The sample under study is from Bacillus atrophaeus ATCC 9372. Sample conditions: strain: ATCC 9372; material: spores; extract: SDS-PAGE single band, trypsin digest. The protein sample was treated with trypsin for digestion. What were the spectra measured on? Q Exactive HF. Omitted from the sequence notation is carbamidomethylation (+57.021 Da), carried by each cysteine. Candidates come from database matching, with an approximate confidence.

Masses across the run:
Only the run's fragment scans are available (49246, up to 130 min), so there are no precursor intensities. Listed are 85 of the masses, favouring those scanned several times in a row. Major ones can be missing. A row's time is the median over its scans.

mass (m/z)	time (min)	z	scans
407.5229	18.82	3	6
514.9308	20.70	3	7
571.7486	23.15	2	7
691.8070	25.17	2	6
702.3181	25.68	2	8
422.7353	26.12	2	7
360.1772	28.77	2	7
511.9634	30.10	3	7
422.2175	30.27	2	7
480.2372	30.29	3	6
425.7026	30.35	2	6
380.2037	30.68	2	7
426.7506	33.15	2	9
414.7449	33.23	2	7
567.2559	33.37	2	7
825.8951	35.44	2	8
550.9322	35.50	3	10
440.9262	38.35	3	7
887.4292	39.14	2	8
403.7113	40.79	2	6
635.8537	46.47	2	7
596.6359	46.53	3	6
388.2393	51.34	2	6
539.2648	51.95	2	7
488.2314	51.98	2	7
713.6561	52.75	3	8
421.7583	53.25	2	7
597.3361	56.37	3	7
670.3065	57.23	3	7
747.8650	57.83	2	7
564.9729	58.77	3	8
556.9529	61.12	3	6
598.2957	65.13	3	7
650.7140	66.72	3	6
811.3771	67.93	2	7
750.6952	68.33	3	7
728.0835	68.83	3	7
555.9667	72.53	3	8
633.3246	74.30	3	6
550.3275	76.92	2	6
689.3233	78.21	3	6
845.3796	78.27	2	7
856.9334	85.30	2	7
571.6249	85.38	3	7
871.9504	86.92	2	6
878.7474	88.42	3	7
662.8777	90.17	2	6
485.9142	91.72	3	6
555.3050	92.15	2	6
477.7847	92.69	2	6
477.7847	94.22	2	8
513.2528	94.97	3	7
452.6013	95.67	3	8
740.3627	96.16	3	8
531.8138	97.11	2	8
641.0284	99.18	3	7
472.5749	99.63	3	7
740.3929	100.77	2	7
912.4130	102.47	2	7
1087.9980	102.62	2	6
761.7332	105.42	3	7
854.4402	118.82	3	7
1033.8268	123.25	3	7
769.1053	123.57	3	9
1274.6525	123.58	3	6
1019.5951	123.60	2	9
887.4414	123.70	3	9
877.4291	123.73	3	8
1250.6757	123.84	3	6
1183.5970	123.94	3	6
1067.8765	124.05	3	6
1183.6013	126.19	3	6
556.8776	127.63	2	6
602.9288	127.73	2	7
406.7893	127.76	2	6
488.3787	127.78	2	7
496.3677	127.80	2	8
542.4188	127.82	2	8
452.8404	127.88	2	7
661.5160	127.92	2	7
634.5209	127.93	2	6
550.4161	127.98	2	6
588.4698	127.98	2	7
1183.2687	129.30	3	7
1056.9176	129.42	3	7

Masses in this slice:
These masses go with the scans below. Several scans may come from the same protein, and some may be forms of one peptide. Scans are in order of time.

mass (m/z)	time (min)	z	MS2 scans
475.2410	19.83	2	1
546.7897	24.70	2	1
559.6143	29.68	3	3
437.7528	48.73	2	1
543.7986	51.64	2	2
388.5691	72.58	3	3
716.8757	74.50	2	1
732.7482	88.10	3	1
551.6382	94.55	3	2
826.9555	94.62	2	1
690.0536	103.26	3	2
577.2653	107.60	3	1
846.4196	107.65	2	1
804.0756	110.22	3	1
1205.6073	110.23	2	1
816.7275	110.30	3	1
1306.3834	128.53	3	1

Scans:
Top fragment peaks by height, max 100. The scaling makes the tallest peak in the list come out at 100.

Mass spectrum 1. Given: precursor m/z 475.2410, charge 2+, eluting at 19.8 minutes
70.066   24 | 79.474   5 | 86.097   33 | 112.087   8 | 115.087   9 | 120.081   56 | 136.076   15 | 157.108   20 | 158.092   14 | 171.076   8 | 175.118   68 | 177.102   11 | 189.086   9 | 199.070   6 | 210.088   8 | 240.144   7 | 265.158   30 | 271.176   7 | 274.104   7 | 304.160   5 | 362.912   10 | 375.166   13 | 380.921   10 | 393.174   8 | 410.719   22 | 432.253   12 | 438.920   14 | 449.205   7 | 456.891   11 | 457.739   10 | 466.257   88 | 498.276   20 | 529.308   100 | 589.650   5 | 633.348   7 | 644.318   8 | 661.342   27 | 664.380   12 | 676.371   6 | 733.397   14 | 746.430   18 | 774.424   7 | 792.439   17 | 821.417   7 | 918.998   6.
Interpretation: ESGFPKER - confident
From: Malate dehydrogenase (mdh, A0ABM5M028)
Fragment assignments:
175.118 y1
304.160 y2
432.253 y3
529.308 y4
265.158 y4(2+)
676.371 y5
733.397 y6
410.719 y7(2+)
274.104 b3
157.108 y1-H2O
158.092 y1-NH3
199.070 b2-H2O
189.086 a2
70.066 imm. P
112.087 imm. R-NH3
120.081 imm. F
Probable co-eluting peptide: RQAAAYIR (2+, m/z 474.77): b5 498.276, b6 661.342, y6 664.380, b7 774.424, y7 792.439

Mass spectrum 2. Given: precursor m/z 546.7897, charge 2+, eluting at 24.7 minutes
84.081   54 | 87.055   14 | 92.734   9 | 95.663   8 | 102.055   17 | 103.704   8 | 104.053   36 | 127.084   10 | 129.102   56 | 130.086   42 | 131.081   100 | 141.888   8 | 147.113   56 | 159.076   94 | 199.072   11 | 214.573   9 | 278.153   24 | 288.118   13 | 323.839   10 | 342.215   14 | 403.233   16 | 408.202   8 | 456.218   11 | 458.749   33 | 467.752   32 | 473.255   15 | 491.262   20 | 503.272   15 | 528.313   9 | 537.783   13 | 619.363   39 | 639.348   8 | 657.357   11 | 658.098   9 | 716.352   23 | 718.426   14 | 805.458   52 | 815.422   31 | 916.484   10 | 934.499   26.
Interpretation: SAESVKNVMK - confident
From: Malate dehydrogenase (mdh, A0ABM5M028)
Fragment assignments:
147.113 y1
278.153 y2
491.262 y4
619.363 y5
718.426 y6
805.458 y7
403.233 y7(2+)
934.499 y8
467.752 y8(2+)
503.272 y9(2+)
159.076 b2
288.118 b3
716.352 b7
815.422 b8
129.102 y1-H2O
130.086 y1-NH3
473.255 y4-H2O
916.484 y8-H2O
458.749 y8-H2O(2+)
131.081 a2
537.783 parent-H2O(2+)
342.215 int(VKN)
84.081 imm. K-NH3
87.055 imm. N
102.055 imm. E
104.053 imm. M

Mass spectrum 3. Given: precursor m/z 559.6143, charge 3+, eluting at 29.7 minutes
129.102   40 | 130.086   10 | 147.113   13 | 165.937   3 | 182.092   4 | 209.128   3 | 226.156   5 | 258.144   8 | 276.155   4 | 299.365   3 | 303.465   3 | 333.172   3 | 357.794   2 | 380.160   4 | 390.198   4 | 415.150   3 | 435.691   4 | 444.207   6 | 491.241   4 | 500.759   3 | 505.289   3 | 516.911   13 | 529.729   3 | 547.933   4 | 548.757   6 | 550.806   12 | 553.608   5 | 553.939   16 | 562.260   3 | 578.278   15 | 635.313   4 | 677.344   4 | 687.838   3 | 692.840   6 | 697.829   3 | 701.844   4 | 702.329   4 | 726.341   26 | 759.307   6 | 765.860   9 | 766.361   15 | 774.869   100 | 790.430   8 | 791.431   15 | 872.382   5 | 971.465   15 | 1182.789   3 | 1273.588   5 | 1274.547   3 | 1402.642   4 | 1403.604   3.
Interpretation: KPGMSRDDLVSTNEK - confident
From: Malate dehydrogenase (mdh, A0ABM5M028)
Fragment assignments:
147.113 y1
276.155 y2
390.198 y3
491.241 y4
578.278 y5
677.344 y6
790.430 y7
697.829 y12(2+)
726.341 y13(2+)
774.869 y14(2+)
226.156 b2
444.207 b8(2+)
765.860 b14(2+)
129.102 y1-H2O
130.086 y1-NH3
258.144 y2-H2O
766.361 y14-NH3(2+)
209.128 b2-NH3
435.691 b8-NH3(2+)
635.313 b12-H2O(2+)
553.608 parent-H2O(3+)
553.939 parent-NH3(3+)

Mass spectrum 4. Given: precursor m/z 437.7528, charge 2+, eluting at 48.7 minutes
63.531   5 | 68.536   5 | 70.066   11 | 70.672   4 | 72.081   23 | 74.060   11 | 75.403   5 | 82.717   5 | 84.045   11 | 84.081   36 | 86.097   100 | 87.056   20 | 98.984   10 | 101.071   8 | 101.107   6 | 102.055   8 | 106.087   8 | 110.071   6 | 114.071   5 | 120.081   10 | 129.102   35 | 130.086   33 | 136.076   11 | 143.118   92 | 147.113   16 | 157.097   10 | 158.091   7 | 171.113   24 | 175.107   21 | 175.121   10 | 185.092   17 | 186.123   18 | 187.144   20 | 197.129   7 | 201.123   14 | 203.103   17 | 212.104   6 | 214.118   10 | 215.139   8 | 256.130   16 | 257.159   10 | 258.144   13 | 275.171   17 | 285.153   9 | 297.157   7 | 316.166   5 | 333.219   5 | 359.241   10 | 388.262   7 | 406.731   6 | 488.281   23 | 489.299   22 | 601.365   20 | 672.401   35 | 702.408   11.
Interpretation: TTALEIAR - confident
From: Cysteine synthase (BATR1942_12790, A0ABM5LZY1)
Fragment assignments:
175.121 y1
359.241 y3
488.281 y4
601.365 y5
672.401 y6
203.103 b2
158.091 y1-NH3
185.092 b2-H2O
256.130 b3-H2O
74.060 a1
175.107 a2
84.045 imm. E-H2O
86.097 imm. L/I
102.055 imm. E

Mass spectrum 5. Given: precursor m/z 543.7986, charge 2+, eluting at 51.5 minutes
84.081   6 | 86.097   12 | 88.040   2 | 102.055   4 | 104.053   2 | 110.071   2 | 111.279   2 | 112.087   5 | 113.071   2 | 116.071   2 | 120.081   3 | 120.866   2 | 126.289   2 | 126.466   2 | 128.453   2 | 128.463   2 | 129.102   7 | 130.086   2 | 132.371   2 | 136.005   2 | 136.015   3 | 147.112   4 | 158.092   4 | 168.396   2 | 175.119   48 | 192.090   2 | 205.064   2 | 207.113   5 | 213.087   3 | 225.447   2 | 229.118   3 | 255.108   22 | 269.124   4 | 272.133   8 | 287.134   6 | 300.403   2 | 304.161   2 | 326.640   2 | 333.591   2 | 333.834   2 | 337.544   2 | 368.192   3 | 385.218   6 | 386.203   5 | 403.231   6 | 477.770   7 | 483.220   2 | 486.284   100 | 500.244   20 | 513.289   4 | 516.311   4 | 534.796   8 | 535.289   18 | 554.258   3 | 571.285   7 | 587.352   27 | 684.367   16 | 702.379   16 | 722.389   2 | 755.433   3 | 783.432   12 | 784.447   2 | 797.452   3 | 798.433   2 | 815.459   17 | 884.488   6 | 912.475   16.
Interpretation: DRIDAIVER - confident
From: Malate dehydrogenase (mdh, A0ABM5M028)
Fragment assignments:
175.119 y1
304.161 y2
403.231 y3
516.311 y4
587.352 y5
702.379 y6
815.459 y7
486.284 y8(2+)
272.133 b2
385.218 b3
500.244 b4
571.285 b5
684.367 b6
783.432 b7
912.475 b8
158.092 y1-NH3
287.134 y2-NH3
386.203 y3-NH3
797.452 y7-H2O
798.433 y7-NH3
477.770 y8-NH3(2+)
255.108 b2-NH3
368.192 b3-NH3
483.220 b4-NH3
554.258 b5-NH3
88.040 a1
534.796 parent-H2O(2+)
535.289 parent-NH3(2+)
229.118 int(ID)
86.097 imm. L/I
102.055 imm. E
112.087 imm. R-NH3

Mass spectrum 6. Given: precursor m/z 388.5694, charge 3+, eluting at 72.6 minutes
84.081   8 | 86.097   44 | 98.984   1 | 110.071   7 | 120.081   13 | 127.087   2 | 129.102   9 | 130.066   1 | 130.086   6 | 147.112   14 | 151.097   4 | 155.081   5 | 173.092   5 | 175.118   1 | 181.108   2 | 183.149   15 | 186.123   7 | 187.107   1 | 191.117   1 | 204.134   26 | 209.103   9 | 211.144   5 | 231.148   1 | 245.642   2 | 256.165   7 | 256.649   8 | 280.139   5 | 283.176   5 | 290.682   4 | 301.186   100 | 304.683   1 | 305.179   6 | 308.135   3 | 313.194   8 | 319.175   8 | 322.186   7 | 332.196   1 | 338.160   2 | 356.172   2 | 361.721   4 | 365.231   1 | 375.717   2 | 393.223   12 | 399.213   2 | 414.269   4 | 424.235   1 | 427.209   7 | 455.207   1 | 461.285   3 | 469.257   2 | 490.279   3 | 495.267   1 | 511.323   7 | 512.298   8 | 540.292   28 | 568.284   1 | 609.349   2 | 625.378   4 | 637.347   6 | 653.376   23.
Interpretation: IAHAFLPIPGK - confident
From: Glycerol permease (BATR1942_02240, A0ABM5LUC6)
Fragment assignments:
147.112 y1
204.134 y2
301.186 y3
151.097 y3(2+)
414.269 y4
511.323 y5
256.165 y5(2+)
322.186 b3
393.223 b4
540.292 b5
653.376 b6
375.717 b7(2+)
129.102 y1-H2O
130.086 y1-NH3
186.123 y2-H2O
187.107 y2-NH3
283.176 y3-H2O
365.231 a4
512.298 a5
625.378 a6
127.087 int(PG-CO)
155.081 int(PG)
181.108 int(AH-CO)
183.149 int(LP-CO)
209.103 int(AH)
211.144 int(LP)
280.139 int(AHA)
332.196 int(AFL)
356.172 int(HAF)
427.209 int(AHAF)
469.257 int(HAFL)
84.081 imm. K-NH3
86.097 imm. L/I
110.071 imm. H
120.081 imm. F

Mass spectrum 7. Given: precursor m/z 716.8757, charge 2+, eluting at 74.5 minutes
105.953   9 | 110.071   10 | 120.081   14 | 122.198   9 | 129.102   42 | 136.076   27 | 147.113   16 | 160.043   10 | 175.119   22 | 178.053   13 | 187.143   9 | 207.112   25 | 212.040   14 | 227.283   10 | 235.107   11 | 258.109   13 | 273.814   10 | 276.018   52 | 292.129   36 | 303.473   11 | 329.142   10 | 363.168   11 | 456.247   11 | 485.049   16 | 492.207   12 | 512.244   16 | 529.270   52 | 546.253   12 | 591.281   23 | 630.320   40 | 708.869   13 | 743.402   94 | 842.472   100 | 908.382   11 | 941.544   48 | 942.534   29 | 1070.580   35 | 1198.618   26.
Interpretation: AYGAEVVLTPGAER - confident
From: Cysteine synthase (BATR1942_12790, A0ABM5LZY1)
Fragment assignments:
175.119 y1
529.270 y5
630.320 y6
743.402 y7
842.472 y8
941.544 y9
1070.580 y10
235.107 b2
292.129 b3
363.168 b4
492.207 b5
591.281 b6
512.244 y5-NH3
207.112 a2
258.109 int(GAE)
136.076 imm. Y

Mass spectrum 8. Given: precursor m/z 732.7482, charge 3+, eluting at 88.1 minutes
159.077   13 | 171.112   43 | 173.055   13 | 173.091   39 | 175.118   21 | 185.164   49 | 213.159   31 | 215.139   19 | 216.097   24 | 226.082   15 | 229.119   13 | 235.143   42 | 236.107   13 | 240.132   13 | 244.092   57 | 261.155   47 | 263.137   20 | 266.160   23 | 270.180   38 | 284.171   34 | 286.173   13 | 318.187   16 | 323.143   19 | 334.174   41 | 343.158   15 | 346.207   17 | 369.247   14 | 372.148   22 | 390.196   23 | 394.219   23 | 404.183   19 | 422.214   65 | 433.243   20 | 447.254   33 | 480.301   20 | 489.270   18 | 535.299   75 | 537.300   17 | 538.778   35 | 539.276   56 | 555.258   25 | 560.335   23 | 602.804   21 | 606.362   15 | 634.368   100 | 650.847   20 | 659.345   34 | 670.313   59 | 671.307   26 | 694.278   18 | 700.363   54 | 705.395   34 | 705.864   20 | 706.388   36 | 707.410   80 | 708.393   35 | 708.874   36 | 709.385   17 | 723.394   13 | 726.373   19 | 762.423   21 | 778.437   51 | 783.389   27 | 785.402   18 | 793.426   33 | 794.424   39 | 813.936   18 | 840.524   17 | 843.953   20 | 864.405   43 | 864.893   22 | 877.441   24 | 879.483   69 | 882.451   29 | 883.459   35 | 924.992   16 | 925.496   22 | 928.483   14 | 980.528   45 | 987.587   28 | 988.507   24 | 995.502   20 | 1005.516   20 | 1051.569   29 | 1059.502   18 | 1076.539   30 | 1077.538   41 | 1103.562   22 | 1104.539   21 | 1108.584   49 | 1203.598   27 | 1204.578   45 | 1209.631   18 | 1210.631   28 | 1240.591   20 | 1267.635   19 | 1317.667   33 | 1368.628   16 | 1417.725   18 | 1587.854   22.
Interpretation: KKVSVIGAGFTGATTAFLTAQK - confident
From: Malate dehydrogenase (mdh, A0ABM5M028)
Fragment assignments:
346.207 y3
447.254 y4
560.335 y5
707.410 y6
778.437 y7
879.483 y8
980.528 y9
1051.569 y10
1108.584 y11
1209.631 y12
840.524 b9
987.587 b10

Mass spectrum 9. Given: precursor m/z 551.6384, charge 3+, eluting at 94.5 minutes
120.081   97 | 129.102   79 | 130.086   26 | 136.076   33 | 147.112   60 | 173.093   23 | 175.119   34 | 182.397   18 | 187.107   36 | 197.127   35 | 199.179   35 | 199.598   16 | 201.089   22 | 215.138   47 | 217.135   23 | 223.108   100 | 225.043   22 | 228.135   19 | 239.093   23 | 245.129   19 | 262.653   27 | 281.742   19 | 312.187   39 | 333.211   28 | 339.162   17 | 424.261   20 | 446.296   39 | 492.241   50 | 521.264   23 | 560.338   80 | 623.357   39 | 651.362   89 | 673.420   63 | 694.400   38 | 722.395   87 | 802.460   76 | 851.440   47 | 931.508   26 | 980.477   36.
Interpretation: FRTFVAEELNLSVK - confident
From: Malate dehydrogenase (mdh, A0ABM5M028)
Fragment assignments:
147.112 y1
333.211 y3
446.296 y4
560.338 y5
673.420 y6
802.460 y7
931.508 y8
651.362 b5
722.395 b6
851.440 b7
980.477 b8
129.102 y1-H2O
130.086 y1-NH3
215.138 y4-NH3(2+)
694.400 a6
187.107 int(SV)
228.135 int(LN)
120.081 imm. F

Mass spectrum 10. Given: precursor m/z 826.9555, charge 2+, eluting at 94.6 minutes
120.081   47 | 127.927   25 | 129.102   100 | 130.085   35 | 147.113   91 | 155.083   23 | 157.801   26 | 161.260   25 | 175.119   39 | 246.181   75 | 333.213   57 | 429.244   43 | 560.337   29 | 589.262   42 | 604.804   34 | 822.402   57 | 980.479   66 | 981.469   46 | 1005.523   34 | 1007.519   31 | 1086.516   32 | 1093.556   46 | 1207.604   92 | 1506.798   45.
Same neutral mass as scan 9, in a different charge state and at about the same time. Shared peaks include scan 9's b8, y1, y3 and y5.
Interpretation: FRTFVAEELNLSVK - fairly confident
From: Malate dehydrogenase (mdh, A0ABM5M028)
Fragment assignments:
147.113 y1
246.181 y2
333.213 y3
560.337 y5
980.479 b8
1093.556 b9
1207.604 b10
1506.798 b13
129.102 y1-H2O
130.085 y1-NH3
120.081 imm. F

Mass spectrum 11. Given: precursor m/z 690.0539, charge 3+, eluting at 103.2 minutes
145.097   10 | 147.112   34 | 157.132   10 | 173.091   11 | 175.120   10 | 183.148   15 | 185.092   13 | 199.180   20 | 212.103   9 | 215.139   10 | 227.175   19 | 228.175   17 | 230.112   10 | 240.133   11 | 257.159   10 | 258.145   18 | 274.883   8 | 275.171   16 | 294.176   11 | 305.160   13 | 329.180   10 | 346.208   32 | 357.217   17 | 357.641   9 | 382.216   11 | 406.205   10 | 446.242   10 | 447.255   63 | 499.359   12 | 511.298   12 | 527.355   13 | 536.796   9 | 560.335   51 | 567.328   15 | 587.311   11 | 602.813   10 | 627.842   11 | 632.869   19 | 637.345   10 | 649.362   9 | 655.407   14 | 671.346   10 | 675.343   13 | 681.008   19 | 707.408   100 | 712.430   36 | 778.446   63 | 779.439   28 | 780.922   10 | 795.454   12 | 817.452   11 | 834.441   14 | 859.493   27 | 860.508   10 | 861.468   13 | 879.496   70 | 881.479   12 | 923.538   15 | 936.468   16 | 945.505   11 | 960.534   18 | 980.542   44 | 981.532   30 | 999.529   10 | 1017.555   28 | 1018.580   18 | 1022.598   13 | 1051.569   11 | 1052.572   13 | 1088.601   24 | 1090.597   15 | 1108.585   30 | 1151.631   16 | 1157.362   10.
Relative to scan 8, this peptide measures about 128.08 Da lighter. The peaks in common include that scan's y4, y5, y6, y7, y8, y9, y10 and y11. Shifted by that mass: that scan's b9 to 712.430 (b8 here), b10 to 859.493 (b9 here).
Interpretation: KVSVIGAGFTGATTAFLTAQK - confident
From: Malate dehydrogenase (mdh, A0ABM5M028)
Fragment assignments:
147.112 y1
275.171 y2
346.208 y3
447.255 y4
560.335 y5
707.408 y6
778.446 y7
879.496 y8
980.542 y9
1051.569 y10
1108.585 y11
228.175 b2
527.355 b5
655.407 b7
712.430 b8
859.493 b9
960.534 b10
1017.555 b11
1088.601 b12
257.159 y2-H2O
258.145 y2-NH3
329.180 y3-NH3
861.468 y8-H2O
1090.597 y11-H2O
637.345 b14-NH3(2+)
499.359 a5
145.097 int(AT-CO)
173.091 int(AT)
212.103 int(TGA-H2O)
215.139 int(LT)
230.112 int(TGA)
1052.572 y10 M+1

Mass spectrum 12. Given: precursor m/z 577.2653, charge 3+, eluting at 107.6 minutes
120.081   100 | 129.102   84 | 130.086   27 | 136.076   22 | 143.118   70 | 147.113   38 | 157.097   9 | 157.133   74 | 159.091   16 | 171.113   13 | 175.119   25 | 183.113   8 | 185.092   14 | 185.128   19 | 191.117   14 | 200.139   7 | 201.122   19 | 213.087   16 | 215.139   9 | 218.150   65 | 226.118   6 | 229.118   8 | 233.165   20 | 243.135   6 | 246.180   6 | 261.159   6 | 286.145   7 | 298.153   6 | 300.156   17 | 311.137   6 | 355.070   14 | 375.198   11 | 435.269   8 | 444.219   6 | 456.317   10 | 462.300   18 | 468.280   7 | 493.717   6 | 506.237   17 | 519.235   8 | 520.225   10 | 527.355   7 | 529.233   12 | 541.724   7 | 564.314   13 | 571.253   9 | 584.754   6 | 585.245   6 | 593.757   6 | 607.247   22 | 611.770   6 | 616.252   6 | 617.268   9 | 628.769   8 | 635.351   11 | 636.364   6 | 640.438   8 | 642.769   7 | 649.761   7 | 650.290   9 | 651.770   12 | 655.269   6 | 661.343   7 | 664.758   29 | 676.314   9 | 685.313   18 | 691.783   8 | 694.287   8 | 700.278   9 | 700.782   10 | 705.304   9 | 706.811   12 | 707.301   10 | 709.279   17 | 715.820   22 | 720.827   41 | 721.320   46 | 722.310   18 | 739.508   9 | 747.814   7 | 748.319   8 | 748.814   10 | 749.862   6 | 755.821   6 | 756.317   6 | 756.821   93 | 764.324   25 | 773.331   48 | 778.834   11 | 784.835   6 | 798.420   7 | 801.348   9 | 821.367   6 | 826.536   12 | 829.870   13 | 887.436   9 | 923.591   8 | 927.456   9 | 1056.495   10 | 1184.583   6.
Interpretation: ALDMLEASPVQGFDAK with a calcium ion in place of two protons (+37.947 Da) (unlocalised) - fairly confident
From: Malate dehydrogenase (mdh, A0ABM5M028)
Fragment assignments:
147.113 y1
218.150 y2
493.717 y9(2+)
529.233 y10(2+)
593.757 y11(2+)
650.290 y12(2+)
715.820 y13(2+)
773.331 y14(2+)
829.870 y15(2+)
185.128 b2
300.156 b3
129.102 y1-H2O
130.086 y1-NH3
200.139 y2-H2O
201.122 y2-NH3
520.225 y10-H2O(2+)
584.754 y11-H2O(2+)
585.245 y11-NH3(2+)
706.811 y13-H2O(2+)
707.301 y13-NH3(2+)
764.324 y14-H2O(2+)
821.367 y15-NH3(2+)
157.133 a2
571.253 parent-H2O(3+)
120.081 imm. F

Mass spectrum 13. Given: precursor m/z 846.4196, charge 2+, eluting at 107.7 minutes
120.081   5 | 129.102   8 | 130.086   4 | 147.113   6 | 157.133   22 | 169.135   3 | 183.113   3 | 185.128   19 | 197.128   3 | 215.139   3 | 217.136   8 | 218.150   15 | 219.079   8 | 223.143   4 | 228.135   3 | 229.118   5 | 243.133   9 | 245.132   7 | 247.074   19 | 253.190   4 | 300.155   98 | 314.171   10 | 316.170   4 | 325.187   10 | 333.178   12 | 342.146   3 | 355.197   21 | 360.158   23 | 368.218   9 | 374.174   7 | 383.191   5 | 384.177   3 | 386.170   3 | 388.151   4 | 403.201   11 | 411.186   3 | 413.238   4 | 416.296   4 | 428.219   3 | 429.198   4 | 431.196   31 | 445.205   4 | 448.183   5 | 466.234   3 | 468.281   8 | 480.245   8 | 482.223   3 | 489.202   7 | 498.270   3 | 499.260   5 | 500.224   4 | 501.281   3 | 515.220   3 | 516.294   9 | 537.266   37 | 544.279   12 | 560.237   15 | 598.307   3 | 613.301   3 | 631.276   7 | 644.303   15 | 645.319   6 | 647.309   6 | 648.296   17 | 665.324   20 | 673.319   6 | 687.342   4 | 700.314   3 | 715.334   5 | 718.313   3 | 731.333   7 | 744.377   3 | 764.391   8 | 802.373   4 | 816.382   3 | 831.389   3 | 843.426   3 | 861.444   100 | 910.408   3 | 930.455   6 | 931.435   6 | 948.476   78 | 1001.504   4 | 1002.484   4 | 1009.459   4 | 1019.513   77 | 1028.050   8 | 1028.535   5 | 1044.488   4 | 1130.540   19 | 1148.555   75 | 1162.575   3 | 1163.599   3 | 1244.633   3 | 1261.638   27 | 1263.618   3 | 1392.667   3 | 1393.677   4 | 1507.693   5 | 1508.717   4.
Compared with scan 12, this peptide measures about 37.95 Da lighter. Recurring here: scan 12's b2, b3, y1 and y2.
Interpretation: ALDMLEASPVQGFDAK - confident
From: Malate dehydrogenase (mdh, A0ABM5M028)
Fragment assignments:
147.113 y1
218.150 y2
333.178 y3
480.245 y4
537.266 y5
665.324 y6
764.391 y7
861.444 y8
948.476 y9
1019.513 y10
1148.555 y11
1261.638 y12
1392.667 y13
1507.693 y14
185.128 b2
300.155 b3
431.196 b4
544.279 b5
673.319 b6
831.389 b8
129.102 y1-H2O
130.086 y1-NH3
647.309 y6-H2O
648.296 y6-NH3
843.426 y8-H2O
1001.504 y10-H2O
1002.484 y10-NH3
1130.540 y11-H2O
157.133 a2
403.201 a4
169.135 int(PV-CO)
197.128 int(PV)
215.139 int(LE-CO)
217.136 int(ML-CO)
219.079 int(DM-CO)
228.135 int(VQ)
229.118 int(LD)
243.133 int(LE)
245.132 int(ML)
247.074 int(DM)
314.171 int(LEA)
325.187 int(PVQ)
355.197 int(ASPV)
360.158 int(LDM)
374.174 int(MLE)
448.183 int(QGFD)
489.202 int(DMLE)
644.303 int(PVQGFD)
120.081 imm. F
1393.677 y13 M+1

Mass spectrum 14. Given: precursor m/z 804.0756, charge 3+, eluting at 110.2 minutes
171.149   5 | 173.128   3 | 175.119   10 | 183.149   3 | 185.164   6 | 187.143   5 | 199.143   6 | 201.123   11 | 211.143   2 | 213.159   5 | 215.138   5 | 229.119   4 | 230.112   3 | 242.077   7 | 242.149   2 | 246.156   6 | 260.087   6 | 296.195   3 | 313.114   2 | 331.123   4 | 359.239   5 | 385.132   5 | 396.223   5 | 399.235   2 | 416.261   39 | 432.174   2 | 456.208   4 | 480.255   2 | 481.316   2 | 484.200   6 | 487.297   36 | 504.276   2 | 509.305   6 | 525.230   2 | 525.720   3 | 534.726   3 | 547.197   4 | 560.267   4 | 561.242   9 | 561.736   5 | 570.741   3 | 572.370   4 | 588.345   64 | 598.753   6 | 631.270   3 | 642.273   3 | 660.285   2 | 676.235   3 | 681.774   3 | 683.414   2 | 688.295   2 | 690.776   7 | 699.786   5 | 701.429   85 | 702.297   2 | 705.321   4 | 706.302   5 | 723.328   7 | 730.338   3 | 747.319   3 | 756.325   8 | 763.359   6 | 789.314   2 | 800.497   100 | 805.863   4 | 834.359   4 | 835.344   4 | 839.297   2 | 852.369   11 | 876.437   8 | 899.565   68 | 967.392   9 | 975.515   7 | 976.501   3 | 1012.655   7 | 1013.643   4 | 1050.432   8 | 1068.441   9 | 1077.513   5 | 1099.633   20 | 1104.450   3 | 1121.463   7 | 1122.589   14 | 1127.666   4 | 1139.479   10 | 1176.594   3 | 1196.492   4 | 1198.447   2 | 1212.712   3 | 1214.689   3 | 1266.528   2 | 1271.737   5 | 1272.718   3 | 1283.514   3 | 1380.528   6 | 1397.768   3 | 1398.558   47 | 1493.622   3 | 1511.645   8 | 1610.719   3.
Interpretation: VTGTSNYEDTAGSDIVVITAGIAR - confident
From: Malate dehydrogenase (mdh, A0ABM5M028)
Fragment assignments:
175.119 y1
246.156 y2
359.239 y3
416.261 y4
487.297 y5
588.345 y6
701.429 y7
800.497 y8
899.565 y9
1012.655 y10
1127.666 y11
1271.737 y13
201.123 b2
560.267 b6
723.328 b7
852.369 b8
967.392 b9
1068.441 b10
1139.479 b11
1196.492 b12
1398.558 b14
1511.645 b15
1610.719 b16
399.235 y4-NH3
683.414 y7-H2O
705.321 b7-H2O
706.302 b7-NH3
834.359 b8-H2O
835.344 b8-NH3
1050.432 b10-H2O
1121.463 b11-H2O
1493.622 b15-H2O
173.128 a2
171.149 int(VV-CO)
185.164 int(IV-CO)
187.143 int(IT-CO)
199.143 int(VV)
213.159 int(IV)
215.138 int(IT)
229.119 int(DI)
230.112 int(TAG)
242.077 int(GSD-H2O)
242.149 int(AGI)
260.087 int(GSD)
331.123 int(AGSD)

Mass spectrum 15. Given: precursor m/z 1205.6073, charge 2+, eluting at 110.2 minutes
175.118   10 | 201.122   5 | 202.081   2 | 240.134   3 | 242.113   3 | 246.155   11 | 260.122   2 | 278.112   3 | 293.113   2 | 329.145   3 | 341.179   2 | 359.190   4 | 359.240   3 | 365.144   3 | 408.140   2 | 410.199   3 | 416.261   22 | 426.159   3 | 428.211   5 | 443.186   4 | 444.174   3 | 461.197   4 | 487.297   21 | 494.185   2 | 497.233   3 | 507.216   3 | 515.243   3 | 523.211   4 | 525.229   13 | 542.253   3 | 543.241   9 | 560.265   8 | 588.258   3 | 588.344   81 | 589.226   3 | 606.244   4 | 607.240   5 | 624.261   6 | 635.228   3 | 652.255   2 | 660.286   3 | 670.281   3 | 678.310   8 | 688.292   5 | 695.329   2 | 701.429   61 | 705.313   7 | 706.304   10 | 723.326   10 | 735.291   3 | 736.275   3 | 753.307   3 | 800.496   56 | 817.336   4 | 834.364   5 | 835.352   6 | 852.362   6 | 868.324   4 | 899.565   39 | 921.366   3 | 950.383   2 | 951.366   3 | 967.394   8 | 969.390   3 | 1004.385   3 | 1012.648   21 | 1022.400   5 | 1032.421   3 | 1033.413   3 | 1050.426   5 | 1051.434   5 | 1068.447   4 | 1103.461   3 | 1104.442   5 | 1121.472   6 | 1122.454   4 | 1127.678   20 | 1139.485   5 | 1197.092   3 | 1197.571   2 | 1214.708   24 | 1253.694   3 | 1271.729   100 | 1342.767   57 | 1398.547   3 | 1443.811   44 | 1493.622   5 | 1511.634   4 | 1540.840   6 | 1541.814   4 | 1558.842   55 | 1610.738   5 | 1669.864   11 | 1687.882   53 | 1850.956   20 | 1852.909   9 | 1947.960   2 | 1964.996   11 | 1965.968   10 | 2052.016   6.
Same neutral mass as scan 14, at another charge and at about the same time. The peaks in common include that scan's y5, y6, y7, y8, y9, y10, y11 and y13.
Interpretation: VTGTSNYEDTAGSDIVVITAGIAR - confident
From: Malate dehydrogenase (mdh, A0ABM5M028)
Fragment assignments:
175.118 y1
246.155 y2
359.240 y3
416.261 y4
487.297 y5
588.344 y6
701.429 y7
800.496 y8
899.565 y9
1012.648 y10
1127.678 y11
1214.708 y12
1271.729 y13
1342.767 y14
1443.811 y15
1558.842 y16
1687.882 y17
1850.956 y18
1964.996 y19
201.122 b2
359.190 b4
560.265 b6
723.326 b7
852.362 b8
967.394 b9
1068.447 b10
1139.485 b11
1398.547 b14
1511.634 b15
1540.840 y16-H2O
1541.814 y16-NH3
1669.864 y17-H2O
1947.960 y19-NH3
240.134 b3-H2O
341.179 b4-H2O
428.211 b5-H2O
542.253 b6-H2O
543.241 b6-NH3
705.313 b7-H2O
706.304 b7-NH3
834.364 b8-H2O
835.352 b8-NH3
1050.426 b10-H2O
1121.472 b11-H2O
1122.454 b11-NH3
1493.622 b15-H2O
695.329 a7
1197.092 parent-NH3(2+)
202.081 int(SN)
242.113 int(TGT-H2O)
260.122 int(TGT)
278.112 int(NY)
293.113 int(YE)
365.144 int(SNY)
408.140 int(YED)
494.185 int(SNYE)
1051.434 b10-H2O M+1

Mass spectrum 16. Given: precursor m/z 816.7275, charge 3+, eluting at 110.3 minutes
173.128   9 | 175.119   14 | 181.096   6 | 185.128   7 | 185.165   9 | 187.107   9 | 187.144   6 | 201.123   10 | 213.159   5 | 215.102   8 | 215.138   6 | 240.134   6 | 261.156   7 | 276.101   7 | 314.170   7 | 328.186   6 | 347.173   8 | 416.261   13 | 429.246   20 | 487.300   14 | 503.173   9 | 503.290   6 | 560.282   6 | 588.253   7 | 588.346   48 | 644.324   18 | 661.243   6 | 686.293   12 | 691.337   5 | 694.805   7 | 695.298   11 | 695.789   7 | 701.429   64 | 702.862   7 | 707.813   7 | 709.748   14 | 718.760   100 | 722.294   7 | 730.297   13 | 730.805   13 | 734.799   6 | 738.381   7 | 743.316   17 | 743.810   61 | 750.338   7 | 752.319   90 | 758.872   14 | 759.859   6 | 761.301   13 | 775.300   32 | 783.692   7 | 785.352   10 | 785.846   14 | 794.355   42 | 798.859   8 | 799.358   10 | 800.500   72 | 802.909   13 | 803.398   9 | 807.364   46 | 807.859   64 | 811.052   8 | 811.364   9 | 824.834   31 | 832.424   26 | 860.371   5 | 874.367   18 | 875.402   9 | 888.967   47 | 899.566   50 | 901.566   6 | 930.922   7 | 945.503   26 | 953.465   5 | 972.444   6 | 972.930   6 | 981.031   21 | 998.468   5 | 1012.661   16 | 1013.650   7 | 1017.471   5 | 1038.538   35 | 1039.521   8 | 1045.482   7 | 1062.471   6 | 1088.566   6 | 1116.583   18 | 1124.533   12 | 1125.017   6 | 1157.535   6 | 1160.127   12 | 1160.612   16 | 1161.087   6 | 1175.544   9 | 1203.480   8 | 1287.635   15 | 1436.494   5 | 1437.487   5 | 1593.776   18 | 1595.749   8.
Interpretation: VTGTSNYEDTAGSDIVVITAGIAR and a potassium ion in place of a proton (+37.956 Da), position not fixed by the fragments - tentative
From: Malate dehydrogenase (mdh, A0ABM5M028), if the peptide is right
Fragment assignments:
175.119 y1
416.261 y4
487.300 y5
588.346 y6
701.429 y7
800.500 y8
899.566 y9
1012.661 y10
1045.482 y20(2+)
1124.533 y22(2+)
201.123 b2
240.134 b3-H2O
173.128 a2
811.052 parent-NH3(3+)
328.186 int(DIV)

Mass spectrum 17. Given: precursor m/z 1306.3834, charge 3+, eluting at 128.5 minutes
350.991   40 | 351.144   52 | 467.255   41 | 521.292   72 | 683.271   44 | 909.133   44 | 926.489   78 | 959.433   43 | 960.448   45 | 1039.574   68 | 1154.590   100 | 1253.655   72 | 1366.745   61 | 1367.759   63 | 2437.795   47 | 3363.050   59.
Interpretation: VSVIGAGFTGATTAFLTAQKELADVVLVDIPQLENPTK as its M+3 isotope - tentative
From: Malate dehydrogenase (mdh, A0ABM5M028), if the peptide is right
Fragment assignments:
926.489 y8
1039.574 y9
1154.590 y10
1253.655 y11
1366.745 y12
1367.759 y25-H2O(2+)

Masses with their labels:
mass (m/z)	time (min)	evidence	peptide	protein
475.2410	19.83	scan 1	ESGFPKER	mdh
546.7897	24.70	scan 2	SAESVKNVMK	mdh
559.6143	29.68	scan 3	KPGMSRDDLVSTNEK	mdh
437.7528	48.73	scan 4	TTALEIAR	Cysteine synthase (A0ABM5LZY1)
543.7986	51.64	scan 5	DRIDAIVER	mdh
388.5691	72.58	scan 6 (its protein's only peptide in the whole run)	IAHAFLPIPGK	Glycerol permease (A0ABM5LUC6) (rests on one peptide)
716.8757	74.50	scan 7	AYGAEVVLTPGAER	Cysteine synthase (A0ABM5LZY1)
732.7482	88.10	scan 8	KKVSVIGAGFTGATTAFLTAQK	mdh
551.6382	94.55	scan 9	FRTFVAEELNLSVK	mdh
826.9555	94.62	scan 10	FRTFVAEELNLSVK	mdh
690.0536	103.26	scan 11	KVSVIGAGFTGATTAFLTAQK	mdh
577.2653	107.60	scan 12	ALDMLEASPVQGFDAK + a calcium ion in place of two protons (+37.947 Da) (site open)	mdh
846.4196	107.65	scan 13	ALDMLEASPVQGFDAK	mdh
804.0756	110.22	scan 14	VTGTSNYEDTAGSDIVVITAGIAR	mdh
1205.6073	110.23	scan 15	VTGTSNYEDTAGSDIVVITAGIAR	mdh
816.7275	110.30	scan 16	VTGTSNYEDTAGSDIVVITAGIAR with a potassium ion in place of a proton (+37.956 Da); the site is not settled (only a guess)	mdh, if the peptide is right
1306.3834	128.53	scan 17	VSVIGAGFTGATTAFLTAQKELADVVLVDIPQLENPTK as its M+3 isotope (uncertain)	mdh, if the peptide is right

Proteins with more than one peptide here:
- Scans 1, 2, 3, 5, 8, 9, 10, 11, 12, 13, 14 and 15: 9 peptides of Malate dehydrogenase (mdh, A0ABM5M028). These scans cover residues 6-27, 48-102, 137-144, 157-170, 205-213 and 300-309 of its 312 residues. Scans 16 and 17 may belong here too.
- Scans 4 and 7: 2 peptides of Cysteine synthase (BATR1942_12790, A0ABM5LZY1). These scans cover residues 108-121 and 157-164 of its 311 residues.